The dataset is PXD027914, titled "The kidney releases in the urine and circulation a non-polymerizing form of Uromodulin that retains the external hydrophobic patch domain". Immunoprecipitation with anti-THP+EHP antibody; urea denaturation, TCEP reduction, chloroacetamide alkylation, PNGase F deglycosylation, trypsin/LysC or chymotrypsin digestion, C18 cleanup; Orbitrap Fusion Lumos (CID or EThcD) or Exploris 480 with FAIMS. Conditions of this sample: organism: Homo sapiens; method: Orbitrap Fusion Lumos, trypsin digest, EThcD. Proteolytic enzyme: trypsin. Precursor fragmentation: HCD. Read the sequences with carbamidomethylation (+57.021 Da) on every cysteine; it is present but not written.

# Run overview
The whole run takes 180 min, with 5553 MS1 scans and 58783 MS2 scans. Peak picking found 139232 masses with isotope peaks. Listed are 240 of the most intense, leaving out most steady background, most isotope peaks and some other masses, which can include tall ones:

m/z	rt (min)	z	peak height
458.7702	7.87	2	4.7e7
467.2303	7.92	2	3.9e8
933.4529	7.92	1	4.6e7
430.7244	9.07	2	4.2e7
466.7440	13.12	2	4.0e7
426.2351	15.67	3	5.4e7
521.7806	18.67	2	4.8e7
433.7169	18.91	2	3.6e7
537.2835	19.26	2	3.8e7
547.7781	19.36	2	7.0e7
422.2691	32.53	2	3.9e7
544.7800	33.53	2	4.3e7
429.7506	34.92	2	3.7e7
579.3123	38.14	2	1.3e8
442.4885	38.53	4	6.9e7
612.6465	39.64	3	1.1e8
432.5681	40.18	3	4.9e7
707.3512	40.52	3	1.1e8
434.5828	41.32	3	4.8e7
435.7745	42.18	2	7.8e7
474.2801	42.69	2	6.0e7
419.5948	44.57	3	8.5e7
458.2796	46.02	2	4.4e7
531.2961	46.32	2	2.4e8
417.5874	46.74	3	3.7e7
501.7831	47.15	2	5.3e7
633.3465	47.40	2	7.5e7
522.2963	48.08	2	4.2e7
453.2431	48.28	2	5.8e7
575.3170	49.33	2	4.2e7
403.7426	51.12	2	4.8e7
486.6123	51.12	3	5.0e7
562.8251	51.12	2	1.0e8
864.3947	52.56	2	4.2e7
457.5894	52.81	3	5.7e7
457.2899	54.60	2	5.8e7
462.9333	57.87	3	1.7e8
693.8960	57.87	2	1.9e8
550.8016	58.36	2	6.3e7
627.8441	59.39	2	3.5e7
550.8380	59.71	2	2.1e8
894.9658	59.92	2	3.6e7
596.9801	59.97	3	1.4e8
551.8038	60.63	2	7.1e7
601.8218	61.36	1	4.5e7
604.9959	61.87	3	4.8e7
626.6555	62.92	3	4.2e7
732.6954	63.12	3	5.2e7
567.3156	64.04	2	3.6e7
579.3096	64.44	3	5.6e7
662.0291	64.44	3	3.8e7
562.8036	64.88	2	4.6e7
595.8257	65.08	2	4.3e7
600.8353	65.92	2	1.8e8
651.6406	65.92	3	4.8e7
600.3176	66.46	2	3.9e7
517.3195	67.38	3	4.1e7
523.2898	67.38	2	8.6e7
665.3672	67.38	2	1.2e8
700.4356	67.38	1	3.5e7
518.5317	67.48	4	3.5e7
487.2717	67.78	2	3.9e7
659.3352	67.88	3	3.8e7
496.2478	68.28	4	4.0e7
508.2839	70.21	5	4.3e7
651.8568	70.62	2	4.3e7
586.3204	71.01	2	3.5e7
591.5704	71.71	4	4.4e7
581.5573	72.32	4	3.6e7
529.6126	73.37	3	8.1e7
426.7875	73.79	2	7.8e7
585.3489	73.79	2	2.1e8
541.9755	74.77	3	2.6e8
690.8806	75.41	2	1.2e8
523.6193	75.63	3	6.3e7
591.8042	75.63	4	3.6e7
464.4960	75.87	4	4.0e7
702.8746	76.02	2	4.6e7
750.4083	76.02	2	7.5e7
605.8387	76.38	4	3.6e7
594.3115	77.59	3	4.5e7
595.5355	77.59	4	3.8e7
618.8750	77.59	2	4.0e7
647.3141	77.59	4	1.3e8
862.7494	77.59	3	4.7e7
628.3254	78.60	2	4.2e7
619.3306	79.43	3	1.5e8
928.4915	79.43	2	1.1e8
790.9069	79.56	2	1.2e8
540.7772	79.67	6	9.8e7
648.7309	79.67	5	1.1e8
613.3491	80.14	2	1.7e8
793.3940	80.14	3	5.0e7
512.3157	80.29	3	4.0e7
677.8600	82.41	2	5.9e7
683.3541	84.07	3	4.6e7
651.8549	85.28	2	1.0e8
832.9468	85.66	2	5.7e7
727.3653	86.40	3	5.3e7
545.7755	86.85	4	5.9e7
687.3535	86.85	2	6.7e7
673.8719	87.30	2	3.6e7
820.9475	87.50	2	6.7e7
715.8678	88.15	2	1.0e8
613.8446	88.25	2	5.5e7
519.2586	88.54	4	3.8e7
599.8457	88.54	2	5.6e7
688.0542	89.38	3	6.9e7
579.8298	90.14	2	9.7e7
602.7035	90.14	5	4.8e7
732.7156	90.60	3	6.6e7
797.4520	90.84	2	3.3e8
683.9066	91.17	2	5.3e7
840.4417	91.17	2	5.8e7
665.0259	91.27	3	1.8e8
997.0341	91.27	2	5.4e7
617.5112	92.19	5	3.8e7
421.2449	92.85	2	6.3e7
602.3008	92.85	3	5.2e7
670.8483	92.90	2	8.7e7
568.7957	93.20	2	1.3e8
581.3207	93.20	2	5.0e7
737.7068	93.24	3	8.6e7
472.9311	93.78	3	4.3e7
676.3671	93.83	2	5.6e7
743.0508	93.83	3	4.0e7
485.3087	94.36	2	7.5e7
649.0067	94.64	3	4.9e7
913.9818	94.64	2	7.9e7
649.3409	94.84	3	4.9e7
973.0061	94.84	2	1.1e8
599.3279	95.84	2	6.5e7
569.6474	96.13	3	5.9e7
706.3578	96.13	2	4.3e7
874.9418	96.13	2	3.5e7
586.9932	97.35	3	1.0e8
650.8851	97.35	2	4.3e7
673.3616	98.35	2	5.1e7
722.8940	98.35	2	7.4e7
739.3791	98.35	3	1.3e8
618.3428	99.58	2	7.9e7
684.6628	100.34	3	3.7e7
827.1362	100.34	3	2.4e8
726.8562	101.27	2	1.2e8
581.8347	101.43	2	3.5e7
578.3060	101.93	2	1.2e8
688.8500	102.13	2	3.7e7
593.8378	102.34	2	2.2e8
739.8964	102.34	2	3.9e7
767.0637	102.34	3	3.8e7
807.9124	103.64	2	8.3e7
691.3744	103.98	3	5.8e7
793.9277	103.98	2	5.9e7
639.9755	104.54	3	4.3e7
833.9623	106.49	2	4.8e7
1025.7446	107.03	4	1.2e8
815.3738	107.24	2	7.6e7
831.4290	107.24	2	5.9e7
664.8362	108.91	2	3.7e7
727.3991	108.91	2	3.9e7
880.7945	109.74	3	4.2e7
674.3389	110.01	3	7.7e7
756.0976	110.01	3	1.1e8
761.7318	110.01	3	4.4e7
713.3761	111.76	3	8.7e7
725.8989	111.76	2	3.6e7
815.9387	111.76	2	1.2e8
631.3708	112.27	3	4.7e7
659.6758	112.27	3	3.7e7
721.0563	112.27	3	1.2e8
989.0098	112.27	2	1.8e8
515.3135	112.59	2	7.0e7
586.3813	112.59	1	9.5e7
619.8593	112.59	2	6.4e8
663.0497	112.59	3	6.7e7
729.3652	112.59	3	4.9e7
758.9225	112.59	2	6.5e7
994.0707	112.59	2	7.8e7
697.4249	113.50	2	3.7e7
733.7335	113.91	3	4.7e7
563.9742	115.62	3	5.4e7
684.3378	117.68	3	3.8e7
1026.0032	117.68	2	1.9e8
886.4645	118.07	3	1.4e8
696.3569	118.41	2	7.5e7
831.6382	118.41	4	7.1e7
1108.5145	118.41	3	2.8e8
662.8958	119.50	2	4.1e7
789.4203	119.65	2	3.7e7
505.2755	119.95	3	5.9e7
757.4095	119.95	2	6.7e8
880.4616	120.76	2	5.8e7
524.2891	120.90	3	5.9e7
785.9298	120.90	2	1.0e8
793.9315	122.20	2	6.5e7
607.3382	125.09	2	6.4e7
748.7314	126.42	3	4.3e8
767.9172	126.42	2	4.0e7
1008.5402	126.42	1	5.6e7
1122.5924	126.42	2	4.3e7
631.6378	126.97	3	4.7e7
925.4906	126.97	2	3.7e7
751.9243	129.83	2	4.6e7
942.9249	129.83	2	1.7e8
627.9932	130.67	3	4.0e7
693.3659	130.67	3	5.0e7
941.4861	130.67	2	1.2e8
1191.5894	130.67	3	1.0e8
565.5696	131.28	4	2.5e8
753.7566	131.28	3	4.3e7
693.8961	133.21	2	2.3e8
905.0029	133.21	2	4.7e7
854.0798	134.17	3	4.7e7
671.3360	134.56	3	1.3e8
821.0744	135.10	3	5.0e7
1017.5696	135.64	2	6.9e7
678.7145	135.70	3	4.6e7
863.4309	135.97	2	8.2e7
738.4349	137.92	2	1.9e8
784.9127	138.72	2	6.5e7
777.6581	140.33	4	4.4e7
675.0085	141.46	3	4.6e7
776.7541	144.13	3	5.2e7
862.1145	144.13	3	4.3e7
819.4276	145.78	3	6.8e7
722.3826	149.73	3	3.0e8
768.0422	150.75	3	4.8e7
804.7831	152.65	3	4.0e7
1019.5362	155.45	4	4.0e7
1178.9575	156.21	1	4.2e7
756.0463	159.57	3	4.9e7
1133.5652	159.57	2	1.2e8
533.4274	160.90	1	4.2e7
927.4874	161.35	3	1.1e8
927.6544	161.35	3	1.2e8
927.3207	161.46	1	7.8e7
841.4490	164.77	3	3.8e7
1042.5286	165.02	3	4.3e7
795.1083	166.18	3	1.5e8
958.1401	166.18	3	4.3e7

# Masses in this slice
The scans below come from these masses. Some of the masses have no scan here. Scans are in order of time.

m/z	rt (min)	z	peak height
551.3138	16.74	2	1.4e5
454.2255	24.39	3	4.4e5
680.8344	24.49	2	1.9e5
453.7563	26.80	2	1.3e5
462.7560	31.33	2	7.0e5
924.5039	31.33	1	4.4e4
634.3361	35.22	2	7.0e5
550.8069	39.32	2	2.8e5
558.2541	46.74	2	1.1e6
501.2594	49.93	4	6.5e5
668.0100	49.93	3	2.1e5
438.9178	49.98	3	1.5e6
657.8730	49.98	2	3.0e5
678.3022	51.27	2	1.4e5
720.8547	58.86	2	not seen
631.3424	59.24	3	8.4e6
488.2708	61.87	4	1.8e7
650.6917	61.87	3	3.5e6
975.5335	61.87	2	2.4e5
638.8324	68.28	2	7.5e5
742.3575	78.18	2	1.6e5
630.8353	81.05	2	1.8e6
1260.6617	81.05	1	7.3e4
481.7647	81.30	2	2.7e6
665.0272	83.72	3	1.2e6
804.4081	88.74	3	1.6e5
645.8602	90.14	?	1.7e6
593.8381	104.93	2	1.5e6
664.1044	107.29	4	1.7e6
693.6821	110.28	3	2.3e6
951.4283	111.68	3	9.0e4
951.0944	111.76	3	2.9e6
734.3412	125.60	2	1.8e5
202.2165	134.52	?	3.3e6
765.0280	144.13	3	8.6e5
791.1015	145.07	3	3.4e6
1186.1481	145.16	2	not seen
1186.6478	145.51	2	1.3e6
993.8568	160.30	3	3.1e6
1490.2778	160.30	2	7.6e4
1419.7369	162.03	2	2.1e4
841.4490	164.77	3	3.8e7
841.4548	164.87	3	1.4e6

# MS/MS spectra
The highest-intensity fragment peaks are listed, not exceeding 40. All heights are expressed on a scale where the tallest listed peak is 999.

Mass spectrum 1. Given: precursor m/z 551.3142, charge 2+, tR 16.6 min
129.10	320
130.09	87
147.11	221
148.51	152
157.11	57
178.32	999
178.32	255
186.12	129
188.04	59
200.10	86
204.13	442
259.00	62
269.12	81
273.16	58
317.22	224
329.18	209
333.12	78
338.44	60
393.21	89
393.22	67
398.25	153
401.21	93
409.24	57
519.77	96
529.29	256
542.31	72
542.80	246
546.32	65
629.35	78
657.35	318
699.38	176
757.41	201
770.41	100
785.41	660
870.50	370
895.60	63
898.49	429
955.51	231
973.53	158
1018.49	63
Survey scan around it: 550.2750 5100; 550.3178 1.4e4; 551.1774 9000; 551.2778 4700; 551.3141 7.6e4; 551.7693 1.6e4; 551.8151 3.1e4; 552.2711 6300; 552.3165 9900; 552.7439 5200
Identified fragments:
ion	m/z
y1	147.11
y2	204.13
y3	317.22
y7^2	409.24
b3	398.25
b4	529.29
b5	657.35
b5^2	329.18
b6	785.41
b6^2	393.21
b7	898.49
b8	955.51
y1-H2O	129.10
y1-NH3	130.09
y2-H2O	186.12
a5	629.35
a6	757.41
a7	870.50
precursor-H2O^2	542.31
precursor-NH3^2	542.80
Peptide call: RQLMQQLGK, probability 0.99

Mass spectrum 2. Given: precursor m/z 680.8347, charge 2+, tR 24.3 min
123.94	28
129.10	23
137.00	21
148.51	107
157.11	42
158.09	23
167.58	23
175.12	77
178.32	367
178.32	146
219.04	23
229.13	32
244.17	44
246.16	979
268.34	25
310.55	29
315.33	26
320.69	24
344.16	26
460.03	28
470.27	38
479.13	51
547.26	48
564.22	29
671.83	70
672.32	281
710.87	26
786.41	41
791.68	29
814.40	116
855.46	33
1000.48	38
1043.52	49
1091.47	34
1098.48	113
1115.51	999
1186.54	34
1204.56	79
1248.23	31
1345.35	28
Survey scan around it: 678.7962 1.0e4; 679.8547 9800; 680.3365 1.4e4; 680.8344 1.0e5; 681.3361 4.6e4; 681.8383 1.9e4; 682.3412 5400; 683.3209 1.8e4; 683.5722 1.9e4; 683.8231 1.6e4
Identified fragments:
ion	m/z
y1	175.12
y2	246.16
y4	547.26
y9	1091.47
y10	1204.56
b7	814.40
b8	1000.48
b9	1115.51
b10	1186.54
y1-H2O	157.11
y1-NH3	158.09
y2-NH3	229.13
y3-NH3	344.16
b9-NH3	1098.48
a7	786.41
precursor-H2O^2	671.83
precursor-NH3^2	672.32
Peptide call: RLSEQAEWDAR, probability 0.95

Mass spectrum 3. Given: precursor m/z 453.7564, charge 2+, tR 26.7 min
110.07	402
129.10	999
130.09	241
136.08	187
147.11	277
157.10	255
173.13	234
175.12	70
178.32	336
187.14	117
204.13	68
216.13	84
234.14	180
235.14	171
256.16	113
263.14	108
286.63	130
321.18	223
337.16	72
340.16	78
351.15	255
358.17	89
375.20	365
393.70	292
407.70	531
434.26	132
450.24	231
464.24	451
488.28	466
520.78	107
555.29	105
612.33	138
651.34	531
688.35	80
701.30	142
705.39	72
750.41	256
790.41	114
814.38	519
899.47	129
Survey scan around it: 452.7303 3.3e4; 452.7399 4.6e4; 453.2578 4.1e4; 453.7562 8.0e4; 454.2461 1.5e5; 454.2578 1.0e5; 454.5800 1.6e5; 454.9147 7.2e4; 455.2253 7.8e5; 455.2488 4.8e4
Identified fragments:
ion	m/z
y1	147.11
y2	204.13
y4	375.20
y5	488.28
y6	651.34
y7	750.41
b2	157.10
b3	256.16
y1-NH3	130.09
y4-NH3	358.17
a2	129.10
internal VY-CO	235.14
internal VY	263.14
imm(Y)	136.08
Peptide call: GVVYLGNGK, probability 0.99

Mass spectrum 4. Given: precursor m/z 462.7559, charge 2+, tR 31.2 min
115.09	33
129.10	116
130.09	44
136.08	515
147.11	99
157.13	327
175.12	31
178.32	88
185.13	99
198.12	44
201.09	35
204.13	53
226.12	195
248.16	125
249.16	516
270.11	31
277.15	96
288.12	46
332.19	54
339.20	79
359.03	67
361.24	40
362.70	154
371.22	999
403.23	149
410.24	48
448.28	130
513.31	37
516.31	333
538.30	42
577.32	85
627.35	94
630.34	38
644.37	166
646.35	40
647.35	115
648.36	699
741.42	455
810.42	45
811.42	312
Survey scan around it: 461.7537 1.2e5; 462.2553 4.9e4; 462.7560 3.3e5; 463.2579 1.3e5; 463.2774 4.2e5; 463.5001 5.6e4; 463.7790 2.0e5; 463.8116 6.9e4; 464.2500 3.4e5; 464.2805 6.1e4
Identified fragments:
ion	m/z
y1	147.11
y2	248.16
y3	361.24
y4	448.28
y5	577.32
y6	648.36
y7	811.42
b2	277.15
y1-H2O	129.10
y1-NH3	130.09
y6-H2O	630.34
a2	249.16
internal AE	201.09
internal AES-H2O	270.11
internal AES	288.12
imm(Y)	136.08
Peptide call: LYAESLTK, probability 0.99

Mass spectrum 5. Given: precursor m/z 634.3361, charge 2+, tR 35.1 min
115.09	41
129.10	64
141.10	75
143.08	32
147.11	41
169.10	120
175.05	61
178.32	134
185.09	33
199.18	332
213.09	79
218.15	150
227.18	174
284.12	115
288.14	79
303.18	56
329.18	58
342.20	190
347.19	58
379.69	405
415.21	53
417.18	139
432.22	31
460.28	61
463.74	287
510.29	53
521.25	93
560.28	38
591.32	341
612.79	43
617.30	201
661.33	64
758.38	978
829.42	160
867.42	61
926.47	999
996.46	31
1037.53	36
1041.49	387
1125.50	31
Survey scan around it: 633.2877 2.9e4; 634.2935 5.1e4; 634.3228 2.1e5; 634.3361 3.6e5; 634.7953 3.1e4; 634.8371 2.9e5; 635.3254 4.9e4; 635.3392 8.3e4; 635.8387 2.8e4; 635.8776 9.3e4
Identified fragments:
ion	m/z
y2	303.18
y3	432.22
y4	560.28
y5	661.33
y6	758.38
y6^2	379.69
y7	829.42
y7^2	415.21
y8	926.47
y8^2	463.74
y9	1041.49
y9^2	521.25
b2	227.18
b3	342.20
b5	510.29
a2	199.18
internal PA-CO	141.10
internal PA	169.10
internal DP-CO	185.09
internal DP	213.09
internal DPA	284.12
Peptide call: LLDPAPTQEQR, probability 0.99

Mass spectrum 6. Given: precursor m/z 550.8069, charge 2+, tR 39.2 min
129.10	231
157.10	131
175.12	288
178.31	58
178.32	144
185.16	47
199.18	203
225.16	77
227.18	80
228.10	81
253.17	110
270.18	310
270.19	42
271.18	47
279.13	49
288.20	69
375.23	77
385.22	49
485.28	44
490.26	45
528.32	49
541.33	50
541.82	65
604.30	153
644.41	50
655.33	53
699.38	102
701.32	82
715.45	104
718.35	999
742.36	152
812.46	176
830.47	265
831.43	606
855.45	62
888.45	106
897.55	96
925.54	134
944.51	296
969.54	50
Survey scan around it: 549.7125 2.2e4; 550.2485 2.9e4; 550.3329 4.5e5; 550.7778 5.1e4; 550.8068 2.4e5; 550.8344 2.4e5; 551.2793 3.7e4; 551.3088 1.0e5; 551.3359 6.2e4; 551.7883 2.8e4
Identified fragments:
ion	m/z
y1	175.12
y3	375.23
y4	490.26
y5	604.30
y6	718.35
y7	831.43
y8	944.51
b2	157.10
b3	270.18
y6-NH3	701.32
a2	129.10
internal LI-CO	199.18
internal LI	227.18
Peptide call: GVLINNDTVR, probability 0.99
Likely co-fragmented peptide: LRDAATALLR (2+), giving b2 270.19, y2 288.20, b3 385.22, y6 644.41, b7 699.38, y7 715.45, b8 812.46, y8 830.47, b9 925.54

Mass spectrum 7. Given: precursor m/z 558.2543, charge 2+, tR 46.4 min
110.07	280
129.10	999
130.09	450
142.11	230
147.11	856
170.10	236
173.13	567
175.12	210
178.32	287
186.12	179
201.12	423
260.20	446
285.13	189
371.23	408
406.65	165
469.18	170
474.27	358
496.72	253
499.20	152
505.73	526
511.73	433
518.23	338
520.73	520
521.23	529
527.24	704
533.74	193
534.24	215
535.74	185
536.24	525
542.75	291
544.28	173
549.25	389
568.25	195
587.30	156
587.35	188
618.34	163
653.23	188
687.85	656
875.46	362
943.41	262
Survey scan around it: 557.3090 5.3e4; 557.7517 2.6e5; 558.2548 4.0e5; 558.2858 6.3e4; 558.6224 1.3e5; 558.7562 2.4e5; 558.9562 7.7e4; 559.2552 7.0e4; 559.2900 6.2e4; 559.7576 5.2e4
Identified fragments:
ion	m/z
y1	175.12
y7	943.41
precursor-H2O^2	549.25
Peptide call: ATSEEFEFR, probability 0.40

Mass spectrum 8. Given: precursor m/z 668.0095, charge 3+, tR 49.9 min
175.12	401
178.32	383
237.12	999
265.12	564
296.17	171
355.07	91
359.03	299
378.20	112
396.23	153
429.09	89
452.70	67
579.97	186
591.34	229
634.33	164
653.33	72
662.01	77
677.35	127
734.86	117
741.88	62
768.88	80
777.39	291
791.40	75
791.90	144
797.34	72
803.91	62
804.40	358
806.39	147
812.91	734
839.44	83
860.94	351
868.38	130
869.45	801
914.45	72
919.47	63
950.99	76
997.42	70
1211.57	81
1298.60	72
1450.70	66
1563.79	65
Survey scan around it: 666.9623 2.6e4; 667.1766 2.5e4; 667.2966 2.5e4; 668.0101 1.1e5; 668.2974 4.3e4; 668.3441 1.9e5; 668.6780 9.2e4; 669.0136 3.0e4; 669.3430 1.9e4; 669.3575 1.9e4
Identified fragments:
ion	m/z
y1	175.12
y4	591.34
y4^2	296.17
y6^2	396.23
y10^2	677.35
y11^2	741.88
y12^2	777.39
y13^2	812.91
y14^2	869.45
y14^3	579.97
y15^2	950.99
y15^3	634.33
b2	265.12
b3	378.20
b8	919.47
b10	1211.57
b11	1298.60
b15^2	914.45
y12-NH3^2	768.88
y13-H2O^2	803.91
y13-NH3^2	804.40
y14-NH3^2	860.94
a2	237.12
precursor-H2O^3	662.01
Peptide call: TYIAAENRYESIPYRR, probability 0.99

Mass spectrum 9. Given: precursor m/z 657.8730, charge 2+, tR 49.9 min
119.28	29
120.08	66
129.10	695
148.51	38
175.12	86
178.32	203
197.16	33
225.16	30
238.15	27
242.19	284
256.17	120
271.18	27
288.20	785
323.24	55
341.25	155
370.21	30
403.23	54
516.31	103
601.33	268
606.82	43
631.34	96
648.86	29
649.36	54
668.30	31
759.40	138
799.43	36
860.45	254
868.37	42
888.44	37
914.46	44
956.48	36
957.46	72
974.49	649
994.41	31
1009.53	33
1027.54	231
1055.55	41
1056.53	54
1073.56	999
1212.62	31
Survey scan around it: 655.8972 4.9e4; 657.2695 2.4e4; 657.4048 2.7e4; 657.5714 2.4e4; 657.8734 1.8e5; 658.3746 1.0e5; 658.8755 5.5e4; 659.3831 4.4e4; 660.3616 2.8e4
Identified fragments:
ion	m/z
y1	175.12
y2	288.20
y3	403.23
y4	516.31
y5	631.34
y6	759.40
y7	860.45
y8	974.49
y9	1073.56
y10^2	601.33
b2	242.19
b3	341.25
b7	799.43
b9	1027.54
y2-NH3	271.18
y8-H2O	956.48
y8-NH3	957.46
y9-H2O	1055.55
y9-NH3	1056.53
b2-NH3	225.16
b3-H2O	323.24
b9-H2O	1009.53
precursor-H2O^2	648.86
precursor-NH3^2	649.36
Peptide call: LKVNTQDIDLR, probability 0.99

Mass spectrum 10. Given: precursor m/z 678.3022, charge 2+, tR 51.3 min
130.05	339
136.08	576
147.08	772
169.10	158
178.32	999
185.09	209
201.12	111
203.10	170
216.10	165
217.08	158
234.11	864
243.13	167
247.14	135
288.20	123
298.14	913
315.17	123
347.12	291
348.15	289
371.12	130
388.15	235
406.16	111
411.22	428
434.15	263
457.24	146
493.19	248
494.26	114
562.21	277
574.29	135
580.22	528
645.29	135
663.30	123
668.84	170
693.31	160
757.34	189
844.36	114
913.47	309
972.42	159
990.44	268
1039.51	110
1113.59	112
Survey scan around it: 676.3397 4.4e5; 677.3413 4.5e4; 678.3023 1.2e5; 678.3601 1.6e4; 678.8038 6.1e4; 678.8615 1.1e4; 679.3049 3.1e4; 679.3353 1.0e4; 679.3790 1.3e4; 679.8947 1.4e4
Identified fragments:
ion	m/z
y1	147.08
y2	234.11
y4	406.16
y5	493.19
y6	580.22
y7	693.31
y10	990.44
b2	203.10
b6	663.30
y1-NH3	130.05
y2-H2O	216.10
y2-NH3	217.08
y4-H2O	388.15
y6-H2O	562.21
y10-H2O	972.42
b2-H2O	185.09
b3-H2O	348.15
b6-H2O	645.29
internal PA	169.10
internal IS	201.12
internal EI	243.13
internal PAE	298.14
internal SSGD	347.12
internal PAEI	411.22
imm(Y)	136.08
Peptide call: TTYPAEISSGDSQ, probability 0.99

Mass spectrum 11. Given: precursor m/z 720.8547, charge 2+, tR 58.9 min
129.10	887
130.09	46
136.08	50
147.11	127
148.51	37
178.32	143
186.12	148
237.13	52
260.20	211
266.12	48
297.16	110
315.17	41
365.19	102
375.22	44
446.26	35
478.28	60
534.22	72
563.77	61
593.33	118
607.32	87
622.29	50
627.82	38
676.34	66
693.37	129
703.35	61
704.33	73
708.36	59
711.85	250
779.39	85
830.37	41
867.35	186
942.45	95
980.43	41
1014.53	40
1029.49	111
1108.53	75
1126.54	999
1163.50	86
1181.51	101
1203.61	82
Identified fragments:
ion	m/z
y1	147.11
y2	260.20
y3	375.22
y4	446.26
y5	593.33
y6	708.36
y7	779.39
y8	942.45
y9	1029.49
y10	1126.54
y10^2	563.77
y11^2	627.82
b3	315.17
b11	1181.51
y1-H2O	129.10
y1-NH3	130.09
y10-H2O	1108.53
b3-H2O	297.16
b8-H2O	830.37
b11-H2O	1163.50
precursor-H2O^2	711.85
internal GK	186.12
internal PSYAD	534.22
imm(Y)	136.08
Peptide call: EGKPSYADFADLK, probability 0.99

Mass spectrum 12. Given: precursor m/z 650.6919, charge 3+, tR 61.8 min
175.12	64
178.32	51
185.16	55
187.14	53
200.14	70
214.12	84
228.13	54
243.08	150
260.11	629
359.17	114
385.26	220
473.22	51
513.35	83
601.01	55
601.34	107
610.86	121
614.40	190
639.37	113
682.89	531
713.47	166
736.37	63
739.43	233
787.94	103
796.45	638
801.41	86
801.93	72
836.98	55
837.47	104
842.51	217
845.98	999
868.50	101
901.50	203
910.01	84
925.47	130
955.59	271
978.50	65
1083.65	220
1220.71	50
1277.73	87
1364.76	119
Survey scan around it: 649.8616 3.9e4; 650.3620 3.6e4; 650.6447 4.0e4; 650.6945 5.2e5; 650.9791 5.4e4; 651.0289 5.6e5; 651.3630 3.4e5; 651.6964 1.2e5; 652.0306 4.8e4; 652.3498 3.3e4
Identified fragments:
ion	m/z
y1	175.12
y3	385.26
y4	513.35
y5	614.40
y6	713.47
y7	842.51
y8	955.59
y9	1083.65
y10	1220.71
y10^2	610.86
y11	1277.73
y11^2	639.37
y12	1364.76
y12^2	682.89
y13^2	739.43
y14^2	796.45
y15^2	845.98
y16^2	910.01
b2	260.11
b3	359.17
b4	473.22
y14-NH3^2	787.94
y15-H2O^2	836.98
y15-NH3^2	837.47
y16-NH3^2	901.50
b2-NH3	243.08
internal QV-CO	200.14
internal VN	214.12
internal QV	228.13
Peptide call: MQVNISGHQLEVTKPLR, probability 0.99

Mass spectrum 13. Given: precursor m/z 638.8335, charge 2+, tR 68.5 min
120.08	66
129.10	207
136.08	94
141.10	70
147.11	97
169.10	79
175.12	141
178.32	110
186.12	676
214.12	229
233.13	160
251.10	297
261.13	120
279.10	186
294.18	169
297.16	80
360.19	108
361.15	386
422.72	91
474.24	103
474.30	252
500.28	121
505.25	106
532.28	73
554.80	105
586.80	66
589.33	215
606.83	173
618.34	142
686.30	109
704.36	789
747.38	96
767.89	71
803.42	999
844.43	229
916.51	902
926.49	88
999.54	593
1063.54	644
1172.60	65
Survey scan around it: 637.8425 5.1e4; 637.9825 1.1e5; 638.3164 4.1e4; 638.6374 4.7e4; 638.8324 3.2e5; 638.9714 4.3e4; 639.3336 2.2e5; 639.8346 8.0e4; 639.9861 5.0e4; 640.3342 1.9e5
Identified fragments:
ion	m/z
y1	175.12
y4	474.30
y5	589.33
y6	704.36
y7	803.42
y8	916.51
y9	1063.54
y9^2	532.28
b2	214.12
b3	361.15
b4	474.24
y9-CH4SO	999.54
y9-CH4SO^2	500.28
b3-CH4SO	297.16
a2	186.12
precursor-CH4SO^2	606.83
internal M[Oxidation]L-CO	233.13
internal M[Oxidation]L	261.13
internal VM[Oxidation]L	360.19
Peptide call: NVM[Oxidation]LVDDSIVR, probability 0.99

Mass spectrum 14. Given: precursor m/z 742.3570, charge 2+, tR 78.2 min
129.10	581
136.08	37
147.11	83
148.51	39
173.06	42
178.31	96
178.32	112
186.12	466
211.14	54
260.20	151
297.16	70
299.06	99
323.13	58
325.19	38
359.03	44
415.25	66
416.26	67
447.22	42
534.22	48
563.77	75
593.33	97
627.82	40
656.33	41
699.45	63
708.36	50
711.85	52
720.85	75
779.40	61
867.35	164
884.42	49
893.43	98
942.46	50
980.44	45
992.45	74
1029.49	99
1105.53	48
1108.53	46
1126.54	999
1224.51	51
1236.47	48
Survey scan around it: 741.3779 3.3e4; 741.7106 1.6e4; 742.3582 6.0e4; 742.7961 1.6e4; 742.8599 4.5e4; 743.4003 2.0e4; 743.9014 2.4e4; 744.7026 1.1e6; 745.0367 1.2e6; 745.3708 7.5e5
Identified fragments: no ion series assigned
Peptide call: none found

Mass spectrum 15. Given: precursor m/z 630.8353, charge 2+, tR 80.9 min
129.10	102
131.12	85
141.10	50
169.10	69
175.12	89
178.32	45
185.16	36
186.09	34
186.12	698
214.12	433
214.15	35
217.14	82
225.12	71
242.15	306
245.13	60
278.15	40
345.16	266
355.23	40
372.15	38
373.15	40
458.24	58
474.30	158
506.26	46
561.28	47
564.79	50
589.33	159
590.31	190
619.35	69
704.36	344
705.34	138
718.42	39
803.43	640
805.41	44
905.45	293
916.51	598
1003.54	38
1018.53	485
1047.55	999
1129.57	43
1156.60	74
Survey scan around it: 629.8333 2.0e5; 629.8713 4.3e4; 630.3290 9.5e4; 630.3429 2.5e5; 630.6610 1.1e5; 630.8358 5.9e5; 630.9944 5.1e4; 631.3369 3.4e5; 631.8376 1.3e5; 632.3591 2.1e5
Against scan 13, the neutral mass is about 16.00 Da lighter. Shared peaks include that scan's b2, y1, y4, y5, y6, y7 and y8. Shifted by that mass: that scan's b3 to 345.16, b4 to 458.24, y9 to 1047.55.
Identified fragments:
ion	m/z
y1	175.12
y4	474.30
y5	589.33
y6	704.36
y7	803.43
y8	916.51
y9	1047.55
b2	214.12
b3	345.16
b4	458.24
a2	186.12
internal ML-CO	217.14
internal ML	245.13
Peptide call: NVMLVDDSIVR, probability 0.99
Likely co-fragmented peptide: IQLTVDGVQMR (2+), giving b2 242.15, b3 355.23, y5 590.31, y6 705.34, y8 905.45, y9 1018.53

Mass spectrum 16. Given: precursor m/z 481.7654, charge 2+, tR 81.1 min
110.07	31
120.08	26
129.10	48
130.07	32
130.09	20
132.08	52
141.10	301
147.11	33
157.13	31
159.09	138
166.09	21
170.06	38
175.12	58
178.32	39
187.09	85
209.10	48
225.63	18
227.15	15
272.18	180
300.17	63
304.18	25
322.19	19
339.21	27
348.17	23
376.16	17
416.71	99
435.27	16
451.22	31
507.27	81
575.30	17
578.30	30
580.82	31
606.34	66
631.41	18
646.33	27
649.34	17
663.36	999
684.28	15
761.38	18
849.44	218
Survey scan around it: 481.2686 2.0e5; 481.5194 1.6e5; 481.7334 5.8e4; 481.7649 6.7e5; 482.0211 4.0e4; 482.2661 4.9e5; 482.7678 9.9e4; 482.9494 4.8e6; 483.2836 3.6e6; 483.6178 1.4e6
Identified fragments:
ion	m/z
y1	175.12
y3	435.27
y5	606.34
y6	663.36
y7	849.44
b2	300.17
y6-NH3	646.33
y7-NH3^2	416.71
a2	272.18
internal GGNF	376.16
imm(F)	120.08
imm(W)	159.09
Peptide call: LWGGNFLR, probability 0.98
Likely co-fragmented peptide: HALQGAALWDEVKDKLK (4+), giving y1 147.11, b2 209.10, b3 322.19, b5 507.27, b6 578.30, y5 631.41, b7 649.34

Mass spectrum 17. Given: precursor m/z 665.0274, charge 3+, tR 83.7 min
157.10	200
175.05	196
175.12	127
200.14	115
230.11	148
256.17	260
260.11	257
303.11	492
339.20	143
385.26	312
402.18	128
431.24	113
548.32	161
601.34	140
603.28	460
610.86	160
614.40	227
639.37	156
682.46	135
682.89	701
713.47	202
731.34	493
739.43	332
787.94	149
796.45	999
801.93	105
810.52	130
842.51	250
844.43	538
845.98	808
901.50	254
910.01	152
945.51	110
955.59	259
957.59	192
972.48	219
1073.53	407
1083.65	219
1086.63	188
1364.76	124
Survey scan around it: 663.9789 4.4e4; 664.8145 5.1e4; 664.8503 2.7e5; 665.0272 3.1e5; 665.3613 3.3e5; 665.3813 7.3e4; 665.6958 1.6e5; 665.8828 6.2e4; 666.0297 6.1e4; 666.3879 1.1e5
Relative to scan 12, this peptide measures about 43.01 Da heavier. The peaks in common include scan 12's y10^2, y11^2, y12, y12^2, y13^2, y14^2, y15^2 and y16^2. Shifted by that mass: that scan's b2 to 303.11, b3 to 402.18.
Identified fragments:
ion	m/z
y1	175.12
y3	385.26
y5	614.40
y6	713.47
y7	842.51
y8	955.59
y9	1083.65
y10^2	610.86
y11^2	639.37
y12	1364.76
y12^2	682.89
y13^2	739.43
y14^2	796.45
y15^2	845.98
y16^2	910.01
b1	175.05
b2	303.11
b3	402.18
y14-NH3^2	787.94
y16-NH3^2	901.50
b15-H2O^2	844.43
Peptide call: [Carbamyl]-MQVNISGHQLEVTKPLR, probability 0.90

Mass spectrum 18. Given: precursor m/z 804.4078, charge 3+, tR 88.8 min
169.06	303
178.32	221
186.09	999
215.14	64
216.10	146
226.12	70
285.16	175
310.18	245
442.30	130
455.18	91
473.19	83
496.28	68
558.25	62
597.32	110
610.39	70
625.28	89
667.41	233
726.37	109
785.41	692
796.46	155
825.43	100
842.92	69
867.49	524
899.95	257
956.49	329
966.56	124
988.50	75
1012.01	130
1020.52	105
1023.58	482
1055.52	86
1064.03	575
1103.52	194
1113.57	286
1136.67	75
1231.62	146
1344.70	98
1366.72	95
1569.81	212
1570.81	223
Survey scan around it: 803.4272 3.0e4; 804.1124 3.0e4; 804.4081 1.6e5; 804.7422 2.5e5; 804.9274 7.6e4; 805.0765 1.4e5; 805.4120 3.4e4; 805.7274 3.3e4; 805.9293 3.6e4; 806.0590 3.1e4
Identified fragments:
ion	m/z
y2	310.18
y4	496.28
y5	597.32
y6	726.37
y7	825.43
y8	988.50
y9	1103.52
y10	1231.62
y11	1344.70
y13	1569.81
y13^2	785.41
y14^2	842.92
y15^2	899.95
y16^2	956.49
y17^2	1020.52
y18^2	1064.03
y19^2	1113.57
b2	186.09
b3	285.16
y17-NH3^2	1012.01
y18-NH3^2	1055.52
b2-NH3	169.06
internal SQ	216.10
internal PQ	226.12
y13 isotope	1570.81
Peptide call: GQVSQLNDPQLKDYVETSVYK, probability 0.99

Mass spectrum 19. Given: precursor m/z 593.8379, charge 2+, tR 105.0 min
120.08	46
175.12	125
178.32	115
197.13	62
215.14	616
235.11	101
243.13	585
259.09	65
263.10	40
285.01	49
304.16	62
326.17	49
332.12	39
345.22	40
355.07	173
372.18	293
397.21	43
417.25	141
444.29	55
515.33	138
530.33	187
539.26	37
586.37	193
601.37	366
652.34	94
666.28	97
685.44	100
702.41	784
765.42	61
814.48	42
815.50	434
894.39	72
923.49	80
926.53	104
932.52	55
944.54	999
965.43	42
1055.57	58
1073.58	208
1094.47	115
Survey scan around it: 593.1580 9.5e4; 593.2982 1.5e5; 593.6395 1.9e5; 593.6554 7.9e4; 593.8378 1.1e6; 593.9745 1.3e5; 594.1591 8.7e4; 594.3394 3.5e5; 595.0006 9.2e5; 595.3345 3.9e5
Identified fragments:
ion	m/z
y1	175.12
y2	304.16
y3	417.25
y4	530.33
y5	601.37
y6	702.41
y7	815.50
y8	944.54
y9	1073.58
b2	243.13
b3	372.18
y8-H2O	926.53
y9-H2O	1055.57
a2	215.14
internal EE	259.09
Peptide call: LEELTALLER, probability 0.99

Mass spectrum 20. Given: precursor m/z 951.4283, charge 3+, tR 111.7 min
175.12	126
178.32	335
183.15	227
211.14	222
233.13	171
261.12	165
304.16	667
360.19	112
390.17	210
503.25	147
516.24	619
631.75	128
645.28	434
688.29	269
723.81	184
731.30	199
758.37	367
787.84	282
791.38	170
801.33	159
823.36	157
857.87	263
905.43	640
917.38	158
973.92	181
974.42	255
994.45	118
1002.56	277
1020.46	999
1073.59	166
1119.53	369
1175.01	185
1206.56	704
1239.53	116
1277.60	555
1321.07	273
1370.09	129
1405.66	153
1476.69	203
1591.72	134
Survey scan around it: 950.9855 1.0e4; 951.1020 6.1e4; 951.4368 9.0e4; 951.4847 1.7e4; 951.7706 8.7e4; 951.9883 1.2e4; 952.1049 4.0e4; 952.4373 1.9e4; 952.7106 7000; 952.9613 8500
Identified fragments:
ion	m/z
y1	175.12
y2	304.16
y4	516.24
y5	645.28
y6	758.37
y7	905.43
y8	1020.46
y9	1119.53
y10	1206.56
y11	1277.60
y12	1405.66
y13	1476.69
y14	1591.72
y20^2	1175.01
y21^2	1239.53
y22^2	1321.07
b2	211.14
b4	503.25
b8	994.45
b11^2	688.29
b12^2	723.81
b13^2	787.84
b14^2	823.36
b17^2	973.92
b15-H2O^2	857.87
a2	183.15
internal PY-CO	233.13
internal PY	261.12
internal PYE	390.17
b17^2 isotope	974.42
Peptide call: LPYETQFDEHDAQASVDFIEPDER selected as M+1, probability 0.99

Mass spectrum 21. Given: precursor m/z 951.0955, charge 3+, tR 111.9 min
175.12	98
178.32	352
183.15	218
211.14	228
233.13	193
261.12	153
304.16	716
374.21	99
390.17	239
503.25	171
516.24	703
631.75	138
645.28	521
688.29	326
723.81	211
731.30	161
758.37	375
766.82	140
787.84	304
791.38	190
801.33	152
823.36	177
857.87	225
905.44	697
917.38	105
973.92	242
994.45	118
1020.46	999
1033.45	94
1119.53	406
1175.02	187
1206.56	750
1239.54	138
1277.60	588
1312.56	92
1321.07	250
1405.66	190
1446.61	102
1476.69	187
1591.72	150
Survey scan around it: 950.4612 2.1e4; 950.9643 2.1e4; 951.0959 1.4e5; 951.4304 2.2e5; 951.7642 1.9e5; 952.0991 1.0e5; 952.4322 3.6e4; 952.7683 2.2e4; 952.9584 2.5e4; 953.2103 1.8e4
Identified fragments:
ion	m/z
y1	175.12
y2	304.16
y4	516.24
y5	645.28
y6	758.37
y7	905.44
y8	1020.46
y9	1119.53
y10	1206.56
y11	1277.60
y12	1405.66
y13	1476.69
y14	1591.72
y20^2	1175.02
y21^2	1239.54
y22^2	1321.07
b2	211.14
b3	374.21
b4	503.25
b8	994.45
b11^2	688.29
b12	1446.61
b12^2	723.81
b13^2	787.84
b14^2	823.36
b17^2	973.92
y22-NH3^2	1312.56
b15-H2O^2	857.87
a2	183.15
internal PY-CO	233.13
internal PY	261.12
internal PYE	390.17
Peptide call: LPYETQFDEHDAQASVDFIEPDER, probability 0.99

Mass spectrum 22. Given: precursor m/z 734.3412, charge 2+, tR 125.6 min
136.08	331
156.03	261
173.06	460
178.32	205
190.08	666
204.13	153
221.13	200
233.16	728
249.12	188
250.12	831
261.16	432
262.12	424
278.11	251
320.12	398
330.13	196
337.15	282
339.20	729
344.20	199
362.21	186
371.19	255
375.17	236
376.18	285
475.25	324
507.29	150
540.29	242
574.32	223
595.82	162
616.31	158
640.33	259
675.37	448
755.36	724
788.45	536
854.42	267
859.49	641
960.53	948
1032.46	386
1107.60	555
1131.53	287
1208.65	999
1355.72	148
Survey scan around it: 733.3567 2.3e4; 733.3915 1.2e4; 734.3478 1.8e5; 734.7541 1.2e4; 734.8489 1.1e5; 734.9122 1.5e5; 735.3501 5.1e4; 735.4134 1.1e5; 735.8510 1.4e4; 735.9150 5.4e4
Identified fragments:
ion	m/z
y2	190.08
y3	337.15
b2	278.11
b3	375.17
b5	616.31
b9	1032.46
b10	1131.53
y2-NH3	173.06
y3-NH3	320.12
a2	250.12
internal VDD	330.13
internal PLQ	339.20
internal PLQSVD	640.33
imm(Y)	136.08
Peptide call: NYPLQSVDDVFNG, probability 0.99
Likely co-fragmented peptide: IFTFTALTVVGDGK (2+), giving y2 204.13, b2 261.16, b3 362.21, y4 376.18, y5 475.25, y6 574.32, y7 675.37, y8 788.45, y9 859.49, y10 960.53, y11 1107.60, y12 1208.65, y13 1355.72

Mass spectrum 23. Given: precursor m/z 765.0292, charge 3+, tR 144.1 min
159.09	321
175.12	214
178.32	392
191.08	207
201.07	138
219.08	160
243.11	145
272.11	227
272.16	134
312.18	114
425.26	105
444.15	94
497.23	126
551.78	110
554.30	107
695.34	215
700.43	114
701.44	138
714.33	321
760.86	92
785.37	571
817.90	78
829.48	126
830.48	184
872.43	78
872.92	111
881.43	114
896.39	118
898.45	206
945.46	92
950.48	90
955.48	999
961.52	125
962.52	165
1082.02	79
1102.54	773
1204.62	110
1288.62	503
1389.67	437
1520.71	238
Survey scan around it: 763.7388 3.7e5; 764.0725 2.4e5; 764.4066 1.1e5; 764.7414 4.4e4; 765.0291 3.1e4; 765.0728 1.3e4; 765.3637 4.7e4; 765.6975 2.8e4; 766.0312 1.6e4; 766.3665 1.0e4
Identified fragments:
ion	m/z
y1	175.12
y2	312.18
y3	425.26
y4	554.30
y5	714.33
y6	785.37
y7	898.45
y8	955.48
y9	1102.54
y9^2	551.78
y10	1288.62
y11	1389.67
y11^2	695.34
y12	1520.71
y12^2	760.86
y14^2	881.43
y16^2	945.46
b2	219.08
y14-H2O^2	872.43
y14-NH3^2	872.92
b2-H2O	201.07
b3-H2O	272.11
b5-NH3	444.15
a2	191.08
internal ANG	243.11
imm(W)	159.09
Peptide call: MSANGAQLMTWFGLACELHR, probability 0.99

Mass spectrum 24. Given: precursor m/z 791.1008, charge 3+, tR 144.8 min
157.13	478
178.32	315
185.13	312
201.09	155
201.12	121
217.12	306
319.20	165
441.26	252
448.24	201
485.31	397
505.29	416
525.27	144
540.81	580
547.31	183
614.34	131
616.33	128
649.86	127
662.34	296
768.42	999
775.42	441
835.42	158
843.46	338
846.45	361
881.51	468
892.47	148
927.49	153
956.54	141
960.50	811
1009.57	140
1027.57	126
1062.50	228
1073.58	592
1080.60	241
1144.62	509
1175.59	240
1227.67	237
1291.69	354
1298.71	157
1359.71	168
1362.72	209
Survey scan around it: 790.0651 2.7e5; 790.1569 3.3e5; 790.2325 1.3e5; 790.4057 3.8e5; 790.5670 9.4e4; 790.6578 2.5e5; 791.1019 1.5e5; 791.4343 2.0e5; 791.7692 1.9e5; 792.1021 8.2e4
Identified fragments:
ion	m/z
y3	319.20
y4	448.24
y5	547.31
y6	662.34
y7	775.42
y8	846.45
y9	960.50
y10	1073.58
y11	1144.62
y12	1291.69
y13	1362.72
b5	485.31
b8	768.42
b9	881.51
b9^2	441.26
b10	1009.57
b10^2	505.29
b11	1080.60
b11^2	540.81
b12	1227.67
b12^2	614.34
b13	1298.71
b13^2	649.86
internal AL-CO	157.13
internal AL	185.13
internal EA	201.09
internal SL	201.12
internal PADIQ	525.27
Peptide call: GSLKVPADIQAFALNALDVEATK, probability 0.99

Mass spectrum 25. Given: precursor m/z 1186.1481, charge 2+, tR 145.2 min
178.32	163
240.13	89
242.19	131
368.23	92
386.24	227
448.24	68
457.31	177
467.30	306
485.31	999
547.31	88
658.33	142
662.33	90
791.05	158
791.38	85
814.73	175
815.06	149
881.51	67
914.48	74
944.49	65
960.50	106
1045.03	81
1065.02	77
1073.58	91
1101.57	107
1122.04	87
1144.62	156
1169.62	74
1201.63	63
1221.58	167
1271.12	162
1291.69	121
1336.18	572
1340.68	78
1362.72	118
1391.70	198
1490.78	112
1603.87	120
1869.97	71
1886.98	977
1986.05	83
The same neutral mass as scan 24, at another charge and at about the same time. The peaks in common include scan 24's y4, y5, y6, y9, y10, y11, y12 and y13.
Identified fragments:
ion	m/z
y4	448.24
y5	547.31
y6	662.33
y9	960.50
y10	1073.58
y11	1144.62
y12	1291.69
y13	1362.72
y14	1490.78
y15	1603.87
y18	1886.98
y19	1986.05
b4	386.24
b5	485.31
b9	881.51
y18-NH3	1869.97
b3-H2O	240.13
b4-H2O	368.23
b5-H2O	467.30
a5	457.31
internal LK	242.19
Peptide call: GSLKVPADIQAFALNALDVEATK, probability 0.99

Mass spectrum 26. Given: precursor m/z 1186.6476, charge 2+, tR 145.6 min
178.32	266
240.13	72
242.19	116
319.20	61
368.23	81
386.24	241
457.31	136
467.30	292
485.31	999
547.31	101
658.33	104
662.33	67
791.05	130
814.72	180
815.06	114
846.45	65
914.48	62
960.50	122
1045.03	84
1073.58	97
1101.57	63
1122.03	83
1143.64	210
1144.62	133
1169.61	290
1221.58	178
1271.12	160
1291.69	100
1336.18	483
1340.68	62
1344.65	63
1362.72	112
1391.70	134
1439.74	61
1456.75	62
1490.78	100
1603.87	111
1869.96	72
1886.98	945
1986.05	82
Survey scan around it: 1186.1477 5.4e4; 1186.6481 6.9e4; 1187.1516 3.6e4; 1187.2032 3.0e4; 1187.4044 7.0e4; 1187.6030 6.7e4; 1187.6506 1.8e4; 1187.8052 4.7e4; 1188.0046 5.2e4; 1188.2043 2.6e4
Identified fragments:
ion	m/z
y3	319.20
y5	547.31
y6	662.33
y8	846.45
y9	960.50
y10	1073.58
y11	1144.62
y12	1291.69
y13	1362.72
y14	1490.78
y15	1603.87
y18	1886.98
y19	1986.05
b4	386.24
b5	485.31
y18-NH3	1869.96
b3-H2O	240.13
b4-H2O	368.23
b5-H2O	467.30
a5	457.31
internal LK	242.19
Peptide call: GSLKVPADIQAFALNALDVEATK selected as M+1, probability 0.99

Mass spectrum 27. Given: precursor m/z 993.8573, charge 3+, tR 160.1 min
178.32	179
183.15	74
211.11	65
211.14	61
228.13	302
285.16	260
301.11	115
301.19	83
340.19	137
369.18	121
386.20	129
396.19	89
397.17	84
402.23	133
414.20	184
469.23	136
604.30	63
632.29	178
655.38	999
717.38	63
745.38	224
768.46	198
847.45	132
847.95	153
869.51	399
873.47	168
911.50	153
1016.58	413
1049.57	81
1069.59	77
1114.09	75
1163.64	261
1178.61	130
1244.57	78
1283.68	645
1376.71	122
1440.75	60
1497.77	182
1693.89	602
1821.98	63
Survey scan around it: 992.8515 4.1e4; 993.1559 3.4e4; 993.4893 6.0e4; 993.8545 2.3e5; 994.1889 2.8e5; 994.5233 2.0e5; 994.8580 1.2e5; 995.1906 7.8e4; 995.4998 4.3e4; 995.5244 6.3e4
Identified fragments:
ion	m/z
y3	301.19
y4	402.23
y7	655.38
y8	768.46
y9	869.51
y10	1016.58
y11	1163.64
y14	1440.75
y15	1497.77
y17	1693.89
y17^2	847.45
y18	1821.98
y18^2	911.50
y20^2	1049.57
y21^2	1114.09
y22^2	1178.61
y24^2	1283.68
y26^2	1376.71
b2	228.13
b3	285.16
b4	414.20
b2-NH3	211.11
b4-H2O	396.19
b4-NH3	397.17
a4	386.20
internal PL-CO	183.15
internal PL	211.14
internal NGE	301.11
internal EPL	340.19
internal EPLE	469.23
internal PLEEY	632.29
internal PLEEYL	745.38
y17^2 isotope	847.95
Peptide call: LNGEPLEEYLKPVGGGYFFTLPGVTGPK, probability 0.99

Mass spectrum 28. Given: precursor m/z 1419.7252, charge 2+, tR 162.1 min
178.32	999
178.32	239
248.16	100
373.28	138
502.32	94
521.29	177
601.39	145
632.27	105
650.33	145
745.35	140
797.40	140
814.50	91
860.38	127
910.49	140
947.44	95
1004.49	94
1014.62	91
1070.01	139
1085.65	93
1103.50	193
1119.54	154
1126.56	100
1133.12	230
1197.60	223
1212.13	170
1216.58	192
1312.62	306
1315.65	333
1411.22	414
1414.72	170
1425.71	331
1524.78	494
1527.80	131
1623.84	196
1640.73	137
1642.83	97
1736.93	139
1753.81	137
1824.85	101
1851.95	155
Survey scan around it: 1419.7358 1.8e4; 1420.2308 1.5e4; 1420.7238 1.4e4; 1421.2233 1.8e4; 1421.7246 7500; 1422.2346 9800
Identified fragments: no ion series assigned
Peptide call: unassigned
Part of the spectrum fits: MAVDTNLDKDLVVLDASELFESSVTK (2+), giving y2 248.16, y5 521.29, b6 632.27, y6 650.33, b7 745.35, y7 797.40, b8 860.38, y8 910.49, b10 1103.50, y10 1126.56, y11 1197.60, b11 1216.58, y12 1312.62, b12 1315.65, b13 1414.72, y13 1425.71, y14 1524.78, b14 1527.80, y15 1623.84, b15 1642.83, y16 1736.93, y17 1851.95

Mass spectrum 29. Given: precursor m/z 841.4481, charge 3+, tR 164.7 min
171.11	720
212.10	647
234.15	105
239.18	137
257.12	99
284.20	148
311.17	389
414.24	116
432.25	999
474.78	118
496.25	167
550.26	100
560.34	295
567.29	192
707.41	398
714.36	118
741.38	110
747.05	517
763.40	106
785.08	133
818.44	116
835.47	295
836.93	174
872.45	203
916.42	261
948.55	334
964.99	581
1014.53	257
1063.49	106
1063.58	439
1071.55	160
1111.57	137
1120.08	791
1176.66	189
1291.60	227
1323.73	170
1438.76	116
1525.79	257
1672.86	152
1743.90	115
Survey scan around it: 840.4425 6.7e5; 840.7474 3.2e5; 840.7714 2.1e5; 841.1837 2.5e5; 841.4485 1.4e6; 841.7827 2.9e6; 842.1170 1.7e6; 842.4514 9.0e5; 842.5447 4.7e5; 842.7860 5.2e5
Identified fragments:
ion	m/z
y2	234.15
y4	432.25
y5	560.34
y6	707.41
y7	835.47
y8	948.55
y8^2	474.78
y9	1063.58
y10	1176.66
y11	1323.73
y12	1438.76
y13	1525.79
y13^2	763.40
y14	1672.86
y14^2	836.93
y15	1743.90
y15^2	872.45
y17^2	964.99
y18^2	1014.53
y19^2	1071.55
y20^2	1120.08
y20^3	747.05
b2	171.11
b3	284.20
y4-H2O	414.24
y7-NH3	818.44
y20-NH3^2	1111.57
internal PN	212.10
internal GQA	257.12
internal PNV	311.17
internal PNVGQ	496.25
internal PNVGQA	567.29
Peptide call: VALPNVGQAFSDFLDLQFKPTSK, probability 0.99

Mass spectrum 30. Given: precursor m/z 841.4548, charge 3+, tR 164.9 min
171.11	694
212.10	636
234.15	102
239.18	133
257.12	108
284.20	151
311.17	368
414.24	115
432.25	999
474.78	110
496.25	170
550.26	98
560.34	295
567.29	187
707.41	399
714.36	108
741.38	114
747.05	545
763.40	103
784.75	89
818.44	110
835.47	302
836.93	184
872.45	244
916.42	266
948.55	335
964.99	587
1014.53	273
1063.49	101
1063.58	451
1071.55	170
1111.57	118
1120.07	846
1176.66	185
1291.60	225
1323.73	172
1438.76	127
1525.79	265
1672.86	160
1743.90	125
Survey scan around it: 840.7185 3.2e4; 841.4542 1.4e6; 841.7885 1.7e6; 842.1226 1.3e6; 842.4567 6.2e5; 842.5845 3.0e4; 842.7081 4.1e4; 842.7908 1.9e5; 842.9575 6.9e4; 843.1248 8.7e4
The same precursor as scan 29 and at about the same time. Shared peaks include that scan's y14^2, y15, y15^2, y17^2, y18^2, y19^2, y20^2 and y20^3.
Identified fragments:
ion	m/z
y2	234.15
y4	432.25
y5	560.34
y6	707.41
y7	835.47
y8	948.55
y8^2	474.78
y9	1063.58
y10	1176.66
y11	1323.73
y12	1438.76
y13	1525.79
y13^2	763.40
y14	1672.86
y14^2	836.93
y15	1743.90
y15^2	872.45
y17^2	964.99
y18^2	1014.53
y19^2	1071.55
y20^2	1120.07
y20^3	747.05
y21^3	784.75
b2	171.11
b3	284.20
y4-H2O	414.24
y7-NH3	818.44
y20-NH3^2	1111.57
internal PN	212.10
internal GQA	257.12
internal PNV	311.17
internal PNVGQ	496.25
internal PNVGQA	567.29
Peptide call: VALPNVGQAFSDFLDLQFKPTSK, probability 0.90

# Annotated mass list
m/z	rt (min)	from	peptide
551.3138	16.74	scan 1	RQLMQQLGK
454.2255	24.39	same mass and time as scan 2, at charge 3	RLSEQAEWDAR
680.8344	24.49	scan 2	RLSEQAEWDAR
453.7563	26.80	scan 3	GVVYLGNGK
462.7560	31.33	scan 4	LYAESLTK
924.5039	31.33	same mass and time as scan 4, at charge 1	LYAESLTK
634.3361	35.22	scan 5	LLDPAPTQEQR
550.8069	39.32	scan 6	GVLINNDTVR
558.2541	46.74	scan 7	ATSEEFEFR (only a guess)
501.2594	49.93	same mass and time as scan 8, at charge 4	TYIAAENRYESIPYRR
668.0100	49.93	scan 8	TYIAAENRYESIPYRR
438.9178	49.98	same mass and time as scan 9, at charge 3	LKVNTQDIDLR
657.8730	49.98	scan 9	LKVNTQDIDLR
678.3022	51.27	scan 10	TTYPAEISSGDSQ
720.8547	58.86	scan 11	EGKPSYADFADLK
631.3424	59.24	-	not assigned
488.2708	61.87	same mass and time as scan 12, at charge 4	MQVNISGHQLEVTKPLR
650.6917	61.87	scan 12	MQVNISGHQLEVTKPLR
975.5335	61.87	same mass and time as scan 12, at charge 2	MQVNISGHQLEVTKPLR
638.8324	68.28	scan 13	NVM[Oxidation]LVDDSIVR
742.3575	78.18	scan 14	not assigned
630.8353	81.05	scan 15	NVMLVDDSIVR
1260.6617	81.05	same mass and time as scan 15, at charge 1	NVMLVDDSIVR
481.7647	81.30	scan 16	LWGGNFLR
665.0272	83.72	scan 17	[Carbamyl]-MQVNISGHQLEVTKPLR
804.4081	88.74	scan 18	GQVSQLNDPQLKDYVETSVYK
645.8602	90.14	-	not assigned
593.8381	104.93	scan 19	LEELTALLER
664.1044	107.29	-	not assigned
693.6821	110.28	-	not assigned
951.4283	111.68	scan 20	LPYETQFDEHDAQASVDFIEPDER selected as M+1
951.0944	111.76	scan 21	LPYETQFDEHDAQASVDFIEPDER
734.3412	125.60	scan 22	NYPLQSVDDVFNG
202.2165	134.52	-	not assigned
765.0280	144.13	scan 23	MSANGAQLMTWFGLACELHR
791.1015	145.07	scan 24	GSLKVPADIQAFALNALDVEATK
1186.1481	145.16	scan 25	GSLKVPADIQAFALNALDVEATK
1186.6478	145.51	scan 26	GSLKVPADIQAFALNALDVEATK selected as M+1
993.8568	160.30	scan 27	LNGEPLEEYLKPVGGGYFFTLPGVTGPK
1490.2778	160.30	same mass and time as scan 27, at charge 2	LNGEPLEEYLKPVGGGYFFTLPGVTGPK
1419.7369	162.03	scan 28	not assigned
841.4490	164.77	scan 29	VALPNVGQAFSDFLDLQFKPTSK
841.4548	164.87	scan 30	VALPNVGQAFSDFLDLQFKPTSK